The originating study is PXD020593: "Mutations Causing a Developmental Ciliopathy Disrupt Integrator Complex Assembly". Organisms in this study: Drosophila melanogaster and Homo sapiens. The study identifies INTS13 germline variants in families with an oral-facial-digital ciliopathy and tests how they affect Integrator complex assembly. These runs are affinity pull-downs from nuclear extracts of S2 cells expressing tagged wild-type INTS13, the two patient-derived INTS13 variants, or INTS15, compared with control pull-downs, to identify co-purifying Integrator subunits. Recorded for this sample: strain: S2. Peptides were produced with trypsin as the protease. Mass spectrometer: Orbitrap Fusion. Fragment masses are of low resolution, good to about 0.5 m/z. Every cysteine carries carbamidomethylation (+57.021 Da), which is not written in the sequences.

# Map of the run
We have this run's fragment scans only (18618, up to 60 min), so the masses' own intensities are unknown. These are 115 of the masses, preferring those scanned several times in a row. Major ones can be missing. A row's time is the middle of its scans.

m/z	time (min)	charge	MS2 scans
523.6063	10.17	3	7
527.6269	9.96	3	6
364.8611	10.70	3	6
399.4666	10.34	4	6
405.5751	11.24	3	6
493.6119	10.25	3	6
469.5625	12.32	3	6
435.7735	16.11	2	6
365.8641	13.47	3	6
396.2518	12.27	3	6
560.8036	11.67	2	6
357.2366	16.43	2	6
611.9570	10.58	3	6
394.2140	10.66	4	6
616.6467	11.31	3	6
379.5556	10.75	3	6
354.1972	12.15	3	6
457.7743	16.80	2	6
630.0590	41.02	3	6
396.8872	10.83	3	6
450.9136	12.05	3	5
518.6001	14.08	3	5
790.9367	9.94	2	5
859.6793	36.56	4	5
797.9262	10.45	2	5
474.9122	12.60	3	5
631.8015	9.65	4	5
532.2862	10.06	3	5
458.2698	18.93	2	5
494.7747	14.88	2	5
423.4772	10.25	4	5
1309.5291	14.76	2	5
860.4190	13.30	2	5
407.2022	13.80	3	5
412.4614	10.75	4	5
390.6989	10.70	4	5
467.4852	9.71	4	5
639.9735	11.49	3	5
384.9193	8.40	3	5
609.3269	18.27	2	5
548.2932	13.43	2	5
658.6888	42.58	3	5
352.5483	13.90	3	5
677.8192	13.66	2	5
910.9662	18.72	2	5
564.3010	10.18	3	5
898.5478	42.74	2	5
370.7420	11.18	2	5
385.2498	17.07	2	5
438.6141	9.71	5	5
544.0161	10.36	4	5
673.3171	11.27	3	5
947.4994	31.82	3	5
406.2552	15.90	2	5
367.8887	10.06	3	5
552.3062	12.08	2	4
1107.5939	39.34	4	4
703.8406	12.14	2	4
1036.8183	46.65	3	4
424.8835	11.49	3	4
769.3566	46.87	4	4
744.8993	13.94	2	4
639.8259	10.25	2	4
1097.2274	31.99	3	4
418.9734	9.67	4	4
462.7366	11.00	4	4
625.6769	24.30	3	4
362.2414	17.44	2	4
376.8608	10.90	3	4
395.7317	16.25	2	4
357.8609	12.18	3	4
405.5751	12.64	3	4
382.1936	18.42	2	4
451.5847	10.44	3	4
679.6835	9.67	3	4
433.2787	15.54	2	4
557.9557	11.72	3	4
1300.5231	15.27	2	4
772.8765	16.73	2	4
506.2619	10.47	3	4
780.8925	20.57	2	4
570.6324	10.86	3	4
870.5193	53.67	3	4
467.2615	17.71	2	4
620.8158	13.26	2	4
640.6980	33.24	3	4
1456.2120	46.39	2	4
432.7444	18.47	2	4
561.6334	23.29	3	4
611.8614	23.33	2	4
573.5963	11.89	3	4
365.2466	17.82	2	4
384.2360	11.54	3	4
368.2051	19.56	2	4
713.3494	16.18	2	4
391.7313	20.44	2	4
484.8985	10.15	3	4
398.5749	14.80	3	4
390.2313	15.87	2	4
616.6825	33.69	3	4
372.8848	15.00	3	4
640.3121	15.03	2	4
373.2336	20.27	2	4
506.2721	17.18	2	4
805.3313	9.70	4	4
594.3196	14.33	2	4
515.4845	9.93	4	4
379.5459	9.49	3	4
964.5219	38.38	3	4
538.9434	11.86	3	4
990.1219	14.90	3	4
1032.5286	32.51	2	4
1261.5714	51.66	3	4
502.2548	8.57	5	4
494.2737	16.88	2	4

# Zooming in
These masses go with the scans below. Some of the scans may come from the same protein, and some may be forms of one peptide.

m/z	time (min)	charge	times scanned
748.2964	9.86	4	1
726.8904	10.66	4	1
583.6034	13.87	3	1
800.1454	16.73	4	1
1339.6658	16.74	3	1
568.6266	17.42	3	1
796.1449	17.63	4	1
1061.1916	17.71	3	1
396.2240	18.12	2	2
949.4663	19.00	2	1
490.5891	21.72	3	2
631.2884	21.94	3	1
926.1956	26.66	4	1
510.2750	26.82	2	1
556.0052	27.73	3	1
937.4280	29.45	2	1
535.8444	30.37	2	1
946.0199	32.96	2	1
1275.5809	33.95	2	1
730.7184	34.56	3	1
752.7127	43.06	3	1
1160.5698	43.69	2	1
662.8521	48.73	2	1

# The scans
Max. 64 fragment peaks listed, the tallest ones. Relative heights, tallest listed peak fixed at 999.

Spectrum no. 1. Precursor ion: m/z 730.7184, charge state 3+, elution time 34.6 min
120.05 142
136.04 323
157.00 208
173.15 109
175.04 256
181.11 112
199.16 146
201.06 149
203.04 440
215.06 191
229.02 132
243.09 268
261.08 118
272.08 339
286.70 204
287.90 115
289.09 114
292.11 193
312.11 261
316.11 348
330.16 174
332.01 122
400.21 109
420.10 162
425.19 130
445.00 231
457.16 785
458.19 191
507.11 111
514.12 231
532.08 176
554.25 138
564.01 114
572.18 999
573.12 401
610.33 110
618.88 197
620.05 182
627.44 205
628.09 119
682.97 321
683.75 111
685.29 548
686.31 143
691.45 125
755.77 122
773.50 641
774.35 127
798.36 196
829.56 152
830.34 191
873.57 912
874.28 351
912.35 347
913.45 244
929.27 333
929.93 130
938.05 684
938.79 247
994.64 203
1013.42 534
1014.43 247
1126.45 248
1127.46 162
Interpretation: SDIESLYQQLTNLIN(deam)GKPR (near certain)
Peaks accounted for: 136.04 -> Imm-Y, 157.00 -> y1-H2O, 175.04 -> y1, 203.04 -> b2, 229.02 -> y4++, 272.08 -> y2, 286.70 -> y5++, 316.11 -> b3, 400.21 -> y3, 445.00 -> b4, 457.16 -> y4, 458.19 -> y4 isotope, 507.11 -> y9++, 514.12 -> b5-H2O, 532.08 -> b5, 564.01 -> y10++, 572.18 -> y5, 573.12 -> y5 isotope, 685.29 -> y6, 686.31 -> y6 isotope, 773.50 -> y13++, 798.36 -> y7, 830.34 -> y14++, 873.57 -> y15++, 912.35 -> y8, 913.45 -> y8 isotope, 938.05 -> y16++, 994.64 -> y17++, 1013.42 -> y9, 1014.43 -> y9 isotope, 1126.45 -> y10, 1127.46 -> y10 isotope

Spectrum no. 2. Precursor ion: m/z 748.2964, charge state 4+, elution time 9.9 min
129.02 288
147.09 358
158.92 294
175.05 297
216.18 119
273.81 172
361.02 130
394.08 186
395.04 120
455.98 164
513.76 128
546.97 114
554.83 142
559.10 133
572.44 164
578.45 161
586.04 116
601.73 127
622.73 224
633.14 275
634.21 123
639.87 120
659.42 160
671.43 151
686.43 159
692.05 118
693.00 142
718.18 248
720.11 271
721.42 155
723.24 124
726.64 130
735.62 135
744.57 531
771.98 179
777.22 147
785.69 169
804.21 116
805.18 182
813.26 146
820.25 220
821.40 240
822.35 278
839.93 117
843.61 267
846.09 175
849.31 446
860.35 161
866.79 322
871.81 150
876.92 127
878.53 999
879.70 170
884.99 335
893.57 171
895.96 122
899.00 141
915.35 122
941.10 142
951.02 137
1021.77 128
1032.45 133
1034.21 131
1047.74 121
Interpretation: KHQPSDSENEDDQDEDDDGNSSIEER (very likely)
Peaks accounted for: 175.05 -> y1, 394.08 -> b3, 633.14 -> y5, 634.21 -> y5 isotope, 720.11 -> y6, 813.26 -> b14++

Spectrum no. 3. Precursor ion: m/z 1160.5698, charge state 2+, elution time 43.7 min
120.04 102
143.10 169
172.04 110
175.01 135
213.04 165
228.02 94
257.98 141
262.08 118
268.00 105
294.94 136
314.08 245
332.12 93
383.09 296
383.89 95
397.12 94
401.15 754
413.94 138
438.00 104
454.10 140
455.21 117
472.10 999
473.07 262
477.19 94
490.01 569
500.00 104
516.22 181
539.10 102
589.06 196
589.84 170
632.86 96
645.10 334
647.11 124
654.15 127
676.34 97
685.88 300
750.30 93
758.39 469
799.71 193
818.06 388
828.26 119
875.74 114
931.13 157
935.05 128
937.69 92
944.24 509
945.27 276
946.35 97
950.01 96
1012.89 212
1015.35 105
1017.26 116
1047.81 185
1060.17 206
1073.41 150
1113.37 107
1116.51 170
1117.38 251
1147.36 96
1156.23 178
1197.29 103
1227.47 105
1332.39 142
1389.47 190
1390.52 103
Interpretation: (ac)-TSTSAVDGGLGSETAWLEDLLR (near certain)
Peaks accounted for: 175.01 -> y1, 314.08 -> b3-H2O, 332.12 -> b3, 383.09 -> y3-H2O, 401.15 -> y3, 472.10 -> b5-H2O, 473.07 -> b5-H2O isotope, 490.01 -> b5, 516.22 -> y4, 589.06 -> b6, 645.10 -> y5, 758.39 -> y6, 818.06 -> b9, 931.13 -> b10, 944.24 -> y7, 945.27 -> y7 isotope, 1015.35 -> y8, 1116.51 -> y9, 1227.47 -> y10-H2O, 1332.39 -> y11, 1389.47 -> y12, 1390.52 -> y12 isotope

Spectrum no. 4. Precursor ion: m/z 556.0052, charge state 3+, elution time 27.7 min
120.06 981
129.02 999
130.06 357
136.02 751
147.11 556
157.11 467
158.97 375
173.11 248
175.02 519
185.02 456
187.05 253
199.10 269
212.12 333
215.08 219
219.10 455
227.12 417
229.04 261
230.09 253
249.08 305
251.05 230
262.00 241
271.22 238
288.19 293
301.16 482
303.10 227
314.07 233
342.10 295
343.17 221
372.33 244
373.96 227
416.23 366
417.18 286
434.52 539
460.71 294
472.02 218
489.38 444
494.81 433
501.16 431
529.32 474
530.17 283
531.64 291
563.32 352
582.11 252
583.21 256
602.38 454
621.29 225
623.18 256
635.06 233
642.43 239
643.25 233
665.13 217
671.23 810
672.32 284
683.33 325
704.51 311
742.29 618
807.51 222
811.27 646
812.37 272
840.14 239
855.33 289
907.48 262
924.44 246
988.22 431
Interpretation: KALLDAAQIAGLNVLR (near certain)
Peaks accounted for: 157.11 -> b3++, 175.02 -> y1, 251.05 -> y4++, 271.22 -> b5++, 288.19 -> y2, 342.10 -> b7++, 501.16 -> y4, 563.32 -> y11++, 583.21 -> b12++, 621.29 -> y12++, 671.23 -> y6, 672.32 -> y6 isotope, 683.33 -> b7, 742.29 -> y7, 811.27 -> b8, 812.37 -> b8 isotope, 855.33 -> y8, 924.44 -> b9

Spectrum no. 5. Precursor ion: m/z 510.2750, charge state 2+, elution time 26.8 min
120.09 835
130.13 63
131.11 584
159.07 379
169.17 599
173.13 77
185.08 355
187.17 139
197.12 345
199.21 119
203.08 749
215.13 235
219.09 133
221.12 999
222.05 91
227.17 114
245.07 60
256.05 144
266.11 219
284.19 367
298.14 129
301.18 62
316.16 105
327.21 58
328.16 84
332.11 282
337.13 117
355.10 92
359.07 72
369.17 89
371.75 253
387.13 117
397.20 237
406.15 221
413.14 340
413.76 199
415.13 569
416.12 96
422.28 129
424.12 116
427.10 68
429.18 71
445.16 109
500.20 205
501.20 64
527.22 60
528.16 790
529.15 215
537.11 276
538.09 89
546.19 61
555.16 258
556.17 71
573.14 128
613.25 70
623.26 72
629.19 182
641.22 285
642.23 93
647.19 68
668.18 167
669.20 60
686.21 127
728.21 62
Interpretation: SAPVSMIITT (near certain)
Peaks accounted for: 120.09 -> y1, 131.11 -> a2, 159.07 -> b2, 221.12 -> y2, 256.05 -> b3, 316.16 -> y3-H2O, 327.21 -> a4, 337.13 -> b4-H2O, 355.10 -> b4, 424.12 -> b5-H2O, 429.18 -> y4-H2O, 555.16 -> b6-H2O, 556.17 -> b6-H2O isotope, 573.14 -> b6, 686.21 -> b7

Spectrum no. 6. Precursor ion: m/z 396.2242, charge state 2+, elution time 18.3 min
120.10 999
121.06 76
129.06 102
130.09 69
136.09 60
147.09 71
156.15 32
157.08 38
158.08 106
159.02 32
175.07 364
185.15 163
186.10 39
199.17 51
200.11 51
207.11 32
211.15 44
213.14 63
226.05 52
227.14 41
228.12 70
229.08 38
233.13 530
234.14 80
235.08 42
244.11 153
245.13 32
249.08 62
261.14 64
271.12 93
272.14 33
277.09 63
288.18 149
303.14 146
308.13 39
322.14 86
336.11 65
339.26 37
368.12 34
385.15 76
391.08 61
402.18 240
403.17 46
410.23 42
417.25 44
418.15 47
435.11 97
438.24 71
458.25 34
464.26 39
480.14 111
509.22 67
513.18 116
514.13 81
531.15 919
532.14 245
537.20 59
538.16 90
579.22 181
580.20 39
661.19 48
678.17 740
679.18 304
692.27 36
Interpretation: none found

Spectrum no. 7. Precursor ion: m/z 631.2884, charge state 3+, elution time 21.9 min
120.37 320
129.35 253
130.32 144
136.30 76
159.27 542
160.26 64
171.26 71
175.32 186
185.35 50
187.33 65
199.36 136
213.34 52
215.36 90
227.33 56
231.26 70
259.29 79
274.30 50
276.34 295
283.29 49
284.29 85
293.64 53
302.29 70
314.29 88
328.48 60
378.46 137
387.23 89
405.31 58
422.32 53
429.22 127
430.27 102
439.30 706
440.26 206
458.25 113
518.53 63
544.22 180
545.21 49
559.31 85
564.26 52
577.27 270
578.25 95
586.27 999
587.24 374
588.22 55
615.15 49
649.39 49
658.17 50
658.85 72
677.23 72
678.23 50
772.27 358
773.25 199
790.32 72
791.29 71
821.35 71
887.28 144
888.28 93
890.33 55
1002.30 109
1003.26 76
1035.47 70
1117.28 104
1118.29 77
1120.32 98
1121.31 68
Interpretation: FKETAPTDDDWFYTR (near certain)
Peaks accounted for: 120.37 -> Imm-F, 159.27 -> Imm-W, 175.32 -> y1, 276.34 -> y2 or b2, 293.64 -> y4++, 387.23 -> b3-H2O, 405.31 -> b3, 439.30 -> y3, 440.26 -> y3 isotope, 559.31 -> y8++ or b5-H2O, 577.27 -> b5, 578.25 -> b5 isotope, 586.27 -> y4, 587.24 -> y4 isotope, 658.17 -> y10++, 772.27 -> y5, 773.25 -> y5 isotope, 887.28 -> y6, 888.28 -> y6 isotope, 890.33 -> b8, 1002.30 -> y7, 1003.26 -> y7 isotope, 1117.28 -> y8, 1118.29 -> y8 isotope, 1120.32 -> b10, 1121.31 -> b10 isotope

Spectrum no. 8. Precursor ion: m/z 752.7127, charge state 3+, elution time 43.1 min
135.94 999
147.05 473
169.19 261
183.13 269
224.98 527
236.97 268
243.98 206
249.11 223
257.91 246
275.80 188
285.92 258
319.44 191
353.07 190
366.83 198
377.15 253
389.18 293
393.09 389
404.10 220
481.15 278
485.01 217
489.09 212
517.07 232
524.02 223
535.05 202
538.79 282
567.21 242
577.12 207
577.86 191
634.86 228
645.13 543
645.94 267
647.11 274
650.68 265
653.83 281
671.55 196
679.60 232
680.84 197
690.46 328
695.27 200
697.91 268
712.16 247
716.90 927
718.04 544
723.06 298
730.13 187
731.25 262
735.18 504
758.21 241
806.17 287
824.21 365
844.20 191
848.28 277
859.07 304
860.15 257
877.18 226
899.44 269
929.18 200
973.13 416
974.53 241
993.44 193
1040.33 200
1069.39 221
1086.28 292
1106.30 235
Interpretation: YDNMADLYAIINTIQQLEK (near certain)
Peaks accounted for: 135.94 -> Imm-Y, 147.05 -> y1, 257.91 -> y2-H2O, 275.80 -> y2, 389.18 -> y3, 393.09 -> b3, 517.07 -> y4, 524.02 -> b4, 645.13 -> y5, 645.94 -> y5 isotope, 690.46 -> b12-H2O++, 716.90 -> y12++, 758.21 -> y6, 806.17 -> b14++ or b7-NH3, 859.07 -> y7, 973.13 -> y8, 1086.28 -> y9

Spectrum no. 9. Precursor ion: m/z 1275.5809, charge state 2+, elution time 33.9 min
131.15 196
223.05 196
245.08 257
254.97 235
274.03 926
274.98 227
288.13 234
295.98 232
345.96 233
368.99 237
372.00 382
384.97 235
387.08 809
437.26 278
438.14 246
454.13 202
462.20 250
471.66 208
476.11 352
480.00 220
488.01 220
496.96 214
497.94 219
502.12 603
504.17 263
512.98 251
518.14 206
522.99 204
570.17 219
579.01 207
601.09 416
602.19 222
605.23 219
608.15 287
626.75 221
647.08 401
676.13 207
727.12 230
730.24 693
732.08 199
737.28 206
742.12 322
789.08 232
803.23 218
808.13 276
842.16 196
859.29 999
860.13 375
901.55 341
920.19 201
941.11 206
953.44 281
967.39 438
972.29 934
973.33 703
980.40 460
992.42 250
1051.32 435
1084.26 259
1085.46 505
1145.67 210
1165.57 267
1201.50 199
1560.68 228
Interpretation: LCLEDECASEEEIIEEVDVIR (near certain)
Peaks accounted for: 274.03 -> b2, 288.13 -> y2, 368.99 -> b3-H2O, 387.08 -> y3 or b3, 488.01 -> a4, 502.12 -> y4, 601.09 -> y5, 608.15 -> y10++, 730.24 -> y6, 732.08 -> a6, 742.12 -> b6-H2O, 859.29 -> y7, 860.13 -> y7 isotope, 920.19 -> b7, 972.29 -> y8, 973.33 -> y8 isotope, 1085.46 -> y9

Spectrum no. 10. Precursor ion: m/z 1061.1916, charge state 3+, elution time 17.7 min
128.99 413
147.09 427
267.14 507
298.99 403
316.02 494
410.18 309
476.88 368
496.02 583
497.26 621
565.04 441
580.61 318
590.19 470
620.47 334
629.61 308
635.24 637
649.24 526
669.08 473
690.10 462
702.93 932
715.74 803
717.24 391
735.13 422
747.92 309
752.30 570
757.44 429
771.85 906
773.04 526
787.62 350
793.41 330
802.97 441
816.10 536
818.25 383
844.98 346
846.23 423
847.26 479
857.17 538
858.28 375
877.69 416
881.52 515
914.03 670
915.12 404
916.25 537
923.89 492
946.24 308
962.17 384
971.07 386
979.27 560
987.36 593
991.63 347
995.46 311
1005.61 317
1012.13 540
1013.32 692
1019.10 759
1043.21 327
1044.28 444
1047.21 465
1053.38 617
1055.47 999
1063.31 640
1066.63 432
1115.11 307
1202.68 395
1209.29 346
Interpretation: KSQVFSTASDNQHTVTIQVYEGERPMTK (very likely)
Peaks accounted for: 147.09 -> y1, 590.19 -> b5, 816.10 -> b15++, 818.25 -> y7, 914.03 -> y24+++ or b17-H2O++, 987.36 -> b18++, 1055.47 -> parent-H2O+++, 1202.68 -> y21++

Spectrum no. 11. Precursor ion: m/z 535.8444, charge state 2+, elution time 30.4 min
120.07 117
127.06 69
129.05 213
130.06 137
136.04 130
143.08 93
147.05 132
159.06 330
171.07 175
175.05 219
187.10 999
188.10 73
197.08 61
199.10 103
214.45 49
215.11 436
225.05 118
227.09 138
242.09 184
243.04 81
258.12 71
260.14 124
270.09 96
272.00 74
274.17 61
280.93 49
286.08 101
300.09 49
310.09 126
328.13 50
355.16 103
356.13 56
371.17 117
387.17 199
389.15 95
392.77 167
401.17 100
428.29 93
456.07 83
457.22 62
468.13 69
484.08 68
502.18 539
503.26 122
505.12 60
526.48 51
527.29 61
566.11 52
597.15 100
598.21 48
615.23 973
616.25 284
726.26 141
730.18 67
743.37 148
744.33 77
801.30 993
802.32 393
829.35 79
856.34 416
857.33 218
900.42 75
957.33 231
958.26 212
Interpretation: TLLQLIELK (near certain)
Peaks accounted for: 129.05 -> y1-H2O, 147.05 -> y1, 187.10 -> a2, 197.08 -> b2-H2O, 215.11 -> b2, 242.09 -> y2-H2O, 260.14 -> y2, 300.09 -> a3, 310.09 -> b3-H2O, 328.13 -> b3, 371.17 -> y3-H2O, 389.15 -> y3, 456.07 -> b4, 484.08 -> y4-H2O, 502.18 -> y4, 503.26 -> y4 isotope, 615.23 -> y5, 616.25 -> y5 isotope, 726.26 -> y6-NH3, 743.37 -> y6, 744.33 -> y6 isotope, 856.34 -> y7, 857.33 -> y7 isotope

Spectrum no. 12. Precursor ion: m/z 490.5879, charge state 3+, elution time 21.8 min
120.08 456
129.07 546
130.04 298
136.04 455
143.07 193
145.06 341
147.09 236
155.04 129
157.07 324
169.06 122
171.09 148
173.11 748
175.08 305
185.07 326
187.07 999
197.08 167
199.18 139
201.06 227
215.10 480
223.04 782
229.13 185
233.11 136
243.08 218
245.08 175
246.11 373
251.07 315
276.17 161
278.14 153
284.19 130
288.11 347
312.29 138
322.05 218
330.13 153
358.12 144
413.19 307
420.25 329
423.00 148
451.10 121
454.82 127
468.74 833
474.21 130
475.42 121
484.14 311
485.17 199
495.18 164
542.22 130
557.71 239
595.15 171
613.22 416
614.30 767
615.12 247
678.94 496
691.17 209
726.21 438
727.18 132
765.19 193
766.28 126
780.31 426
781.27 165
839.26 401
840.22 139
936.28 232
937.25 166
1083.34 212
Interpretation: ATTLDEILEAHEK (near certain)
Peaks accounted for: 129.07 -> y1-H2O, 145.06 -> a2, 147.09 -> y1, 155.04 -> b2-H2O, 173.11 -> b2, 246.11 -> a3, 276.17 -> y2, 413.19 -> y3, 420.25 -> y7++, 474.21 -> a5, 484.14 -> y4, 542.22 -> y9++, 595.15 -> y5-H2O, 613.22 -> y5, 726.21 -> y6, 727.18 -> y6 isotope, 839.26 -> y7, 840.22 -> y7 isotope, 1083.34 -> y9

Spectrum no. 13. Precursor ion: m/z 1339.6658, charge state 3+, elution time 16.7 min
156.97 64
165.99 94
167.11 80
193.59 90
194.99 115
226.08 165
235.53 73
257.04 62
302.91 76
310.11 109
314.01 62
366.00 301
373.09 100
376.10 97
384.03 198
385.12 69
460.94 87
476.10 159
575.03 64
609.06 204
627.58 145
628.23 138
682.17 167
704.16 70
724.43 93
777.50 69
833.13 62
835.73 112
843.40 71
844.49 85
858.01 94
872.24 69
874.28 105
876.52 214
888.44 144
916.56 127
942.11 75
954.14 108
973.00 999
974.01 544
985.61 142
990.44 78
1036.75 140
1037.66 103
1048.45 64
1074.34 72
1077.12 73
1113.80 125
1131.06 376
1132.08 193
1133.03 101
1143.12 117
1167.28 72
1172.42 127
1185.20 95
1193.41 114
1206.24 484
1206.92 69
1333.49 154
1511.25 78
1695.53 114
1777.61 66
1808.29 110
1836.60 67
Interpretation: no reliable match

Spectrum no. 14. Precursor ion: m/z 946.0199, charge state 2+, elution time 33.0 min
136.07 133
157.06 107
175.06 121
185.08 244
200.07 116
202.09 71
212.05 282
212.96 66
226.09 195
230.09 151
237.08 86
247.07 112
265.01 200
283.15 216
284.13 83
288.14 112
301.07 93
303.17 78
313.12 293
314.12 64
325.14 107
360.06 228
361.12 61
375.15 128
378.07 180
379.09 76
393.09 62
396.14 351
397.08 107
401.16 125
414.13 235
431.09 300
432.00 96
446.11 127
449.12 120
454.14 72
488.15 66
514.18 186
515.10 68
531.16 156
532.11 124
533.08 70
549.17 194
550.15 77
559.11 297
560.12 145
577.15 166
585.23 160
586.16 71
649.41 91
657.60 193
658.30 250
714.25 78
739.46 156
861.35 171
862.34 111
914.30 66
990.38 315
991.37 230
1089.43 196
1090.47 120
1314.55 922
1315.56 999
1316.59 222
Interpretation: LAQTYPQVEFEALLIR (near certain)
Peaks accounted for: 157.06 -> a2, 175.06 -> y1, 185.08 -> b2, 288.14 -> y2, 313.12 -> b3, 396.14 -> b4-H2O, 401.16 -> y3, 414.13 -> b4, 514.18 -> y4, 515.10 -> y4 isotope, 549.17 -> a5, 559.11 -> b5-H2O, 577.15 -> b5, 585.23 -> y5, 586.16 -> y5 isotope, 714.25 -> y6, 739.46 -> y12++, 861.35 -> y7, 862.34 -> y7 isotope, 990.38 -> y8, 991.37 -> y8 isotope, 1089.43 -> y9, 1090.47 -> y9 isotope, 1314.55 -> y11

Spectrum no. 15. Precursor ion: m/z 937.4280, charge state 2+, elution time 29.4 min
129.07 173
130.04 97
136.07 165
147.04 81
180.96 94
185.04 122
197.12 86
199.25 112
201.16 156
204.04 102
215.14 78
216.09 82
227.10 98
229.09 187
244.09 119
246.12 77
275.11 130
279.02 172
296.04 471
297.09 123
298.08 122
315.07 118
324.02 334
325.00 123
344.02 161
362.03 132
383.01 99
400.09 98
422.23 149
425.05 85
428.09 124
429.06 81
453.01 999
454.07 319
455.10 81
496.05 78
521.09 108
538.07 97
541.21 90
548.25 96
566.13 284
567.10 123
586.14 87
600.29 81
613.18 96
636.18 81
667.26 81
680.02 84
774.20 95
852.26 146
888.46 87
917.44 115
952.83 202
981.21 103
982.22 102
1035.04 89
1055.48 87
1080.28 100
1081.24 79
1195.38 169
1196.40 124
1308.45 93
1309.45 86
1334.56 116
Interpretation: CYEIIDVETDDVFAGK (near certain)
Peaks accounted for: 136.07 -> Imm-Y, 147.04 -> y1, 204.04 -> y2, 275.11 -> y3, 296.04 -> a2, 324.02 -> b2, 422.23 -> y4, 425.05 -> a3, 453.01 -> b3, 454.07 -> b3 isotope, 521.09 -> y5, 538.07 -> a4, 566.13 -> b4, 567.10 -> b4 isotope, 636.18 -> y6, 852.26 -> y8, 1080.28 -> y10, 1081.24 -> y10 isotope, 1195.38 -> y11, 1196.40 -> y11 isotope, 1308.45 -> y12, 1309.45 -> y12 isotope

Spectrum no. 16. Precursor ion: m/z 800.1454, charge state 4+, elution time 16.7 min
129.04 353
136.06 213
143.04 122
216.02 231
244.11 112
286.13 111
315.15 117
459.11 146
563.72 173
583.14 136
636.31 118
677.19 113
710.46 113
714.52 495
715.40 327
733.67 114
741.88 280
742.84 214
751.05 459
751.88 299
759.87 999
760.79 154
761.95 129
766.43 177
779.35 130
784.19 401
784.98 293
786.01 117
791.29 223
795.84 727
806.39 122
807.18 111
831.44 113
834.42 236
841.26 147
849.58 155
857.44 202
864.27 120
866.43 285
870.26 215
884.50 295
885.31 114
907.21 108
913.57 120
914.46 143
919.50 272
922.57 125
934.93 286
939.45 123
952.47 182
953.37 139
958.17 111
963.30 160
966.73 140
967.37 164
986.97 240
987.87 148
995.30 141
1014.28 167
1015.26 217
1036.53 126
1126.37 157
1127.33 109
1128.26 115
Interpretation: KSQVFSTASDNQHTVTIQVYEGERPM(ox)TK (near certain)
Peaks accounted for: 129.04 -> y1-H2O, 136.06 -> Imm-Y, 216.02 -> b2, 677.19 -> b6 or y11++, 766.43 -> b14++, 784.19 -> y20+++ or y13++, 795.84 -> parent-H2O++++, 831.44 -> b8-H2O, 834.42 -> y7, 841.26 -> y22+++, 849.58 -> b8, 866.43 -> b16++, 870.26 -> y23+++, 884.50 -> y15++, 919.50 -> b9-NH3 or y24+++, 963.30 -> y8, 986.97 -> b18++, 1036.53 -> b19++, 1126.37 -> y9, 1127.33 -> y9 isotope

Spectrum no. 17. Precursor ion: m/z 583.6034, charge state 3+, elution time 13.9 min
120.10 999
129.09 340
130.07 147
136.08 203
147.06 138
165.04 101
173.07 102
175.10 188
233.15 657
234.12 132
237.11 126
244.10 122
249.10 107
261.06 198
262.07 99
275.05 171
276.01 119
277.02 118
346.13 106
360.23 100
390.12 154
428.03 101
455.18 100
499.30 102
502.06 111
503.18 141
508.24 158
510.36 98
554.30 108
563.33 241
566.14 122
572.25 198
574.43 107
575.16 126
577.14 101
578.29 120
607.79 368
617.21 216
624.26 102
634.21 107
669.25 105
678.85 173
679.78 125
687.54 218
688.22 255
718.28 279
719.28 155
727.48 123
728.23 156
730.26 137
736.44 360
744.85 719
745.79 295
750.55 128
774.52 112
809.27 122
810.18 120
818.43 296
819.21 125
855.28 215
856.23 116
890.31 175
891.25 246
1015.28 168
Interpretation: LFNCAQCHTNLTNR (near certain)
Peaks accounted for: 120.10 -> Imm-F, 175.10 -> y1, 233.15 -> a2, 261.06 -> b2, 390.12 -> y3, 428.03 -> y7++, 503.18 -> y4, 508.24 -> y8++, 572.25 -> y9++, 607.79 -> y10++, 617.21 -> y5, 688.22 -> y11++, 718.28 -> y6, 719.28 -> y6 isotope, 744.85 -> y12++, 818.43 -> y13++, 855.28 -> y7, 856.23 -> y7 isotope, 1015.28 -> y8

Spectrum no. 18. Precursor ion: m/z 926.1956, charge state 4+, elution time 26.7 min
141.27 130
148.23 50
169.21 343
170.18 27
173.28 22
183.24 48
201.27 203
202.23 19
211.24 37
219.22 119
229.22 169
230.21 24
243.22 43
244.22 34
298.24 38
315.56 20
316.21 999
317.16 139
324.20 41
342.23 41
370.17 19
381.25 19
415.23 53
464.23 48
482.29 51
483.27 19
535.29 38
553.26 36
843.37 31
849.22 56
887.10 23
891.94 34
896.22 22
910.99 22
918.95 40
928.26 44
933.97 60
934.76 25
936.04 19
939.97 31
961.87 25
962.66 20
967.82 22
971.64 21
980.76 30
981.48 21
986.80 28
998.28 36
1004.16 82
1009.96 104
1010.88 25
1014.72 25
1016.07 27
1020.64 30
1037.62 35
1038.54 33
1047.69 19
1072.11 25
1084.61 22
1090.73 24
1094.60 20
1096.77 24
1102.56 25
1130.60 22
Interpretation: EVLGTAQSVGCTVDGKHPHDVIDELNEGSIEVPAE (very likely)
Peaks accounted for: 148.23 -> y1, 201.27 -> a2, 211.24 -> b2-H2O, 219.22 -> y2, 229.22 -> b2, 298.24 -> y3-H2O, 316.21 -> y3, 342.23 -> b3, 415.23 -> y4, 482.29 -> b5-H2O, 483.27 -> b5-H2O isotope, 1009.96 -> b29-H2O+++, 1084.61 -> b11-H2O, 1094.60 -> b21++, 1102.56 -> b11

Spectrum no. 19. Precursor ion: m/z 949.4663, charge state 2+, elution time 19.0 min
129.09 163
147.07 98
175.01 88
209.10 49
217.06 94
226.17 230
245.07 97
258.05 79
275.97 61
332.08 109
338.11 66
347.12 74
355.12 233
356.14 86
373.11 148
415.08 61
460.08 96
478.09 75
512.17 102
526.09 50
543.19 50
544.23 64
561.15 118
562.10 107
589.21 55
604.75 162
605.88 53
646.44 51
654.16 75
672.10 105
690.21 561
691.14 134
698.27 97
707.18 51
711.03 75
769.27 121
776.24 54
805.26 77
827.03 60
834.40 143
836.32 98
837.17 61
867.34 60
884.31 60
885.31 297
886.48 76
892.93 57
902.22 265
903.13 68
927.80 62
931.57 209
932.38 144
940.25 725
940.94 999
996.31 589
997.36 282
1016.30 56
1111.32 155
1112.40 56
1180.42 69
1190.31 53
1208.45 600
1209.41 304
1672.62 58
Interpretation: KPFSTEPN(deam)NLASVSSYR (very likely); or KPFSTEPNN(deam)LASVSSYR (long shot)
The doubt is over which residue is modified.
Peaks accounted for (first sequence): 175.01 -> y1, 209.10 -> b2-NH3, 226.17 -> b2, 338.11 -> y2, 355.12 -> b3-H2O, 373.11 -> b3, 460.08 -> b4, 512.17 -> y4, 543.19 -> b5-H2O, 544.23 -> b5-NH3, 561.15 -> b5, 604.75 -> y11++, 672.10 -> b6-H2O, 690.21 -> b6, 691.14 -> b6 isotope, 698.27 -> y6, 769.27 -> y7 or b7-H2O, 884.31 -> b8-H2O, 885.31 -> b8-NH3 or y16++, 902.22 -> b8, 903.13 -> b8 isotope, 940.25 -> parent-H2O++, 996.31 -> y9, 997.36 -> y9 isotope, 1016.30 -> b9, 1111.32 -> y10, 1190.31 -> y11-H2O, 1208.45 -> y11, 1209.41 -> y11 isotope, 1672.62 -> y15

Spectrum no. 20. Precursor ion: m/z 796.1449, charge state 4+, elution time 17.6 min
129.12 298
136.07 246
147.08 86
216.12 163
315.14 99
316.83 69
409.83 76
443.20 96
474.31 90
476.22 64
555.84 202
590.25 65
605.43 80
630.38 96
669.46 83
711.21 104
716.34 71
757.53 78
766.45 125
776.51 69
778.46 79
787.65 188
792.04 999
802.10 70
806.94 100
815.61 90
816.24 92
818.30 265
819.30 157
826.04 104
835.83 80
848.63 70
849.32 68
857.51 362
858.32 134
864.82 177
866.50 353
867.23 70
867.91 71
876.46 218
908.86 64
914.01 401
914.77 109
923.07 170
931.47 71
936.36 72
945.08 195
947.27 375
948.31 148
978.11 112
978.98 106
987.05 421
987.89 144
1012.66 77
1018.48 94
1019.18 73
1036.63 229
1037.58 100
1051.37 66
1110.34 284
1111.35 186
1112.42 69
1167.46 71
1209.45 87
The same neutral mass as scan 10, in a different charge state and at about the same time. Recurring here: that scan's b5, b15++, b18++, y1 and y7.
Interpretation: KSQVFSTASDNQHTVTIQVYEGERPMTK (near certain)
Peaks accounted for: 136.07 -> Imm-Y, 147.08 -> y1, 216.12 -> b2, 316.83 -> y5++, 409.83 -> y7++, 443.20 -> b4, 474.31 -> y8++, 476.22 -> y4, 555.84 -> y9++, 590.25 -> b5, 605.43 -> y10++, 630.38 -> y16+++, 669.46 -> y11++, 711.21 -> y18+++, 766.45 -> b14++, 776.51 -> y13++, 806.94 -> b15-H2O++, 816.24 -> b15++, 818.30 -> y7, 819.30 -> y7 isotope, 826.04 -> y14++, 835.83 -> y22+++, 849.32 -> b8, 857.51 -> b16-H2O++, 864.82 -> y23+++, 866.50 -> b16++, 867.23 -> y15-H2O++, 876.46 -> y15++, 914.01 -> y24+++ or b17-H2O++, 923.07 -> b17++, 936.36 -> b9, 945.08 -> y16++, 947.27 -> y8, 948.31 -> y8 isotope, 978.11 -> b18-H2O++, 987.05 -> b18++, 1018.48 -> y27+++, 1036.63 -> b19++, 1051.37 -> b10, 1110.34 -> y9, 1111.35 -> y9 isotope, 1167.46 -> y20++, 1209.45 -> y10

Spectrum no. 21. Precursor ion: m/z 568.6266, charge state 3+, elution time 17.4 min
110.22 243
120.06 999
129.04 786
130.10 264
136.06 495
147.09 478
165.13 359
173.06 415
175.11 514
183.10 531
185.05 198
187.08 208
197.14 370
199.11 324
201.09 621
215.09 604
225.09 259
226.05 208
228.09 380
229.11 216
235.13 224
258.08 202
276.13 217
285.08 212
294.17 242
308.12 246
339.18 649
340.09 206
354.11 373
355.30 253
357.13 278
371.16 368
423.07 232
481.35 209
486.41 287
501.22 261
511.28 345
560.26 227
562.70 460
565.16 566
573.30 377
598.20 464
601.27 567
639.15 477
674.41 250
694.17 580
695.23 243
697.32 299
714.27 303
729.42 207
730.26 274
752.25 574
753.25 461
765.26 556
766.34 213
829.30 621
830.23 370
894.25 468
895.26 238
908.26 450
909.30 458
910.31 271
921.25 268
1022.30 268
Interpretation: EVQAMHALDHANLVR (near certain)
Peaks accounted for: 110.22 -> Imm-H, 175.11 -> y1, 201.09 -> a2, 357.13 -> b3, 501.22 -> y4, 562.70 -> parent-H2O+++, 573.30 -> y10++, 639.15 -> y11++, 674.41 -> y12++, 729.42 -> y13-H2O++, 765.26 -> b14++

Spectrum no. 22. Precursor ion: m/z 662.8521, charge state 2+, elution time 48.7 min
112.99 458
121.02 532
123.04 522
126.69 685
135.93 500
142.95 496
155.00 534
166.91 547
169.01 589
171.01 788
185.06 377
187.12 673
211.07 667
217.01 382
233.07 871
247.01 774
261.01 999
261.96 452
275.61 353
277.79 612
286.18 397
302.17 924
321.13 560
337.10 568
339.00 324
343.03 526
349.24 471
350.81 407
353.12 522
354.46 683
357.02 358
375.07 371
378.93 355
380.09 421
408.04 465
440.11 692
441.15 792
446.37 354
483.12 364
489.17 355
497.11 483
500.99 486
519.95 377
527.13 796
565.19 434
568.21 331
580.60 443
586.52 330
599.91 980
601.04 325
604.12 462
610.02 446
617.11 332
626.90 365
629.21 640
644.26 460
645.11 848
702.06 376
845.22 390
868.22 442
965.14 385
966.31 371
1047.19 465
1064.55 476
Interpretation: IFVPEQAVYMK (very likely)
Peaks accounted for: 135.93 -> Imm-Y, 233.07 -> a2, 261.01 -> b2, 441.15 -> y3, 868.22 -> y7, 965.14 -> y8, 1064.55 -> y9

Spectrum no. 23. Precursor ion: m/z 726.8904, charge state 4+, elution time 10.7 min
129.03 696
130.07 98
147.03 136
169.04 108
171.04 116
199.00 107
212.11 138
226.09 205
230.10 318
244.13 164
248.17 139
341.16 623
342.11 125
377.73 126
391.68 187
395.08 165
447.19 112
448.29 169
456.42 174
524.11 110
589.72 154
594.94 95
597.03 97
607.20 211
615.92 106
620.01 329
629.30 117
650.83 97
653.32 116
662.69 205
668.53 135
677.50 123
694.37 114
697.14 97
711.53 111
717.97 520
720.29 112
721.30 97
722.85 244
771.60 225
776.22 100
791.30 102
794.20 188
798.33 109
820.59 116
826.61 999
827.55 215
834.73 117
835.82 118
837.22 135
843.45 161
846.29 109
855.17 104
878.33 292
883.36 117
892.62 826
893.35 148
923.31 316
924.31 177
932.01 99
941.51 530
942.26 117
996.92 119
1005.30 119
Interpretation: LVQLDNDNCIQQLIVDKNKLQQHK (very likely)
Peaks accounted for: 129.03 -> y1-H2O, 147.03 -> y1, 341.16 -> b3, 653.32 -> y5, 798.33 -> b7, 834.73 -> b14++, 941.51 -> b16++

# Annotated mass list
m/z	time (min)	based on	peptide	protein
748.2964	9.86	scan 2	KHQPSDSENEDDQDEDDDGNSSIEER	D1
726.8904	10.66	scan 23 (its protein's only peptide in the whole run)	LVQLDNDNCIQQLIVDKNKLQQHK	corn (rests on one peptide)
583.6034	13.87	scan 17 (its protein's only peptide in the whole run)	LFNCAQCHTNLTNR	Ype (rests on one peptide)
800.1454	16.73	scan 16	KSQVFSTASDNQHTVTIQVYEGERPM(ox)TK	Hsc70-3
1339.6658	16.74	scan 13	unlabelled	-
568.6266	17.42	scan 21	EVQAMHALDHANLVR	Ack
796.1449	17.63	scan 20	KSQVFSTASDNQHTVTIQVYEGERPMTK	Hsc70-3
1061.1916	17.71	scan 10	KSQVFSTASDNQHTVTIQVYEGERPMTK	Hsc70-3
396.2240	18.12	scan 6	unlabelled	-
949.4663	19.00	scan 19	KPFSTEPN(deam)NLASVSSYR (site uncertain)	RpL28
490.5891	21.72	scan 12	ATTLDEILEAHEK	Grip91
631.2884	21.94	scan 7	FKETAPTDDDWFYTR	RpS19b
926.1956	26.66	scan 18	EVLGTAQSVGCTVDGKHPHDVIDELNEGSIEVPAE	RpL12
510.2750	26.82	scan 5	SAPVSMIITT	RpS19b
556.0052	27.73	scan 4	KALLDAAQIAGLNVLR	Hsp110
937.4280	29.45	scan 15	CYEIIDVETDDVFAGK	polo
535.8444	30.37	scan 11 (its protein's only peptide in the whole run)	TLLQLIELK	LP20791p (Q9VL73) (rests on one peptide)
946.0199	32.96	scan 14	LAQTYPQVEFEALLIR	Srp72
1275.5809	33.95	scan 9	LCLEDECASEEEIIEEVDVIR	Srp72
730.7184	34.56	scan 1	SDIESLYQQLTNLIN(deam)GKPR	polo
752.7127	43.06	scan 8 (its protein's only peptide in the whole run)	YDNMADLYAIINTIQQLEK	Vps28 (rests on one peptide)
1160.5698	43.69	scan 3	(ac)-TSTSAVDGGLGSETAWLEDLLR	Ack
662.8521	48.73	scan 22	IFVPEQAVYMK	RpS19b

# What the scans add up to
- Scans 1 and 15: 2 peptides of Serine/threonine-protein kinase polo (polo, P52304). These scans cover residues 39-54 and 353-371 of its 576 residues.
- Scans 3 and 21: 2 peptides of Activated Cdc42 kinase Ack (Ack, Q9VZI2). These scans cover residues 2-23 and 175-189 of its 1073 residues.
- Scans 5, 7 and 22: 3 peptides of Small ribosomal subunit protein eS19B (RpS19b, Q7KS38). These scans cover residues 28-38, 42-56 and 146-155 of its 155 residues.
- Scans 9 and 14: 2 peptides of Signal recognition particle subunit SRP72 (Srp72, Q5BHY9). These scans cover residues 202-222 and 323-338 of its 650 residues.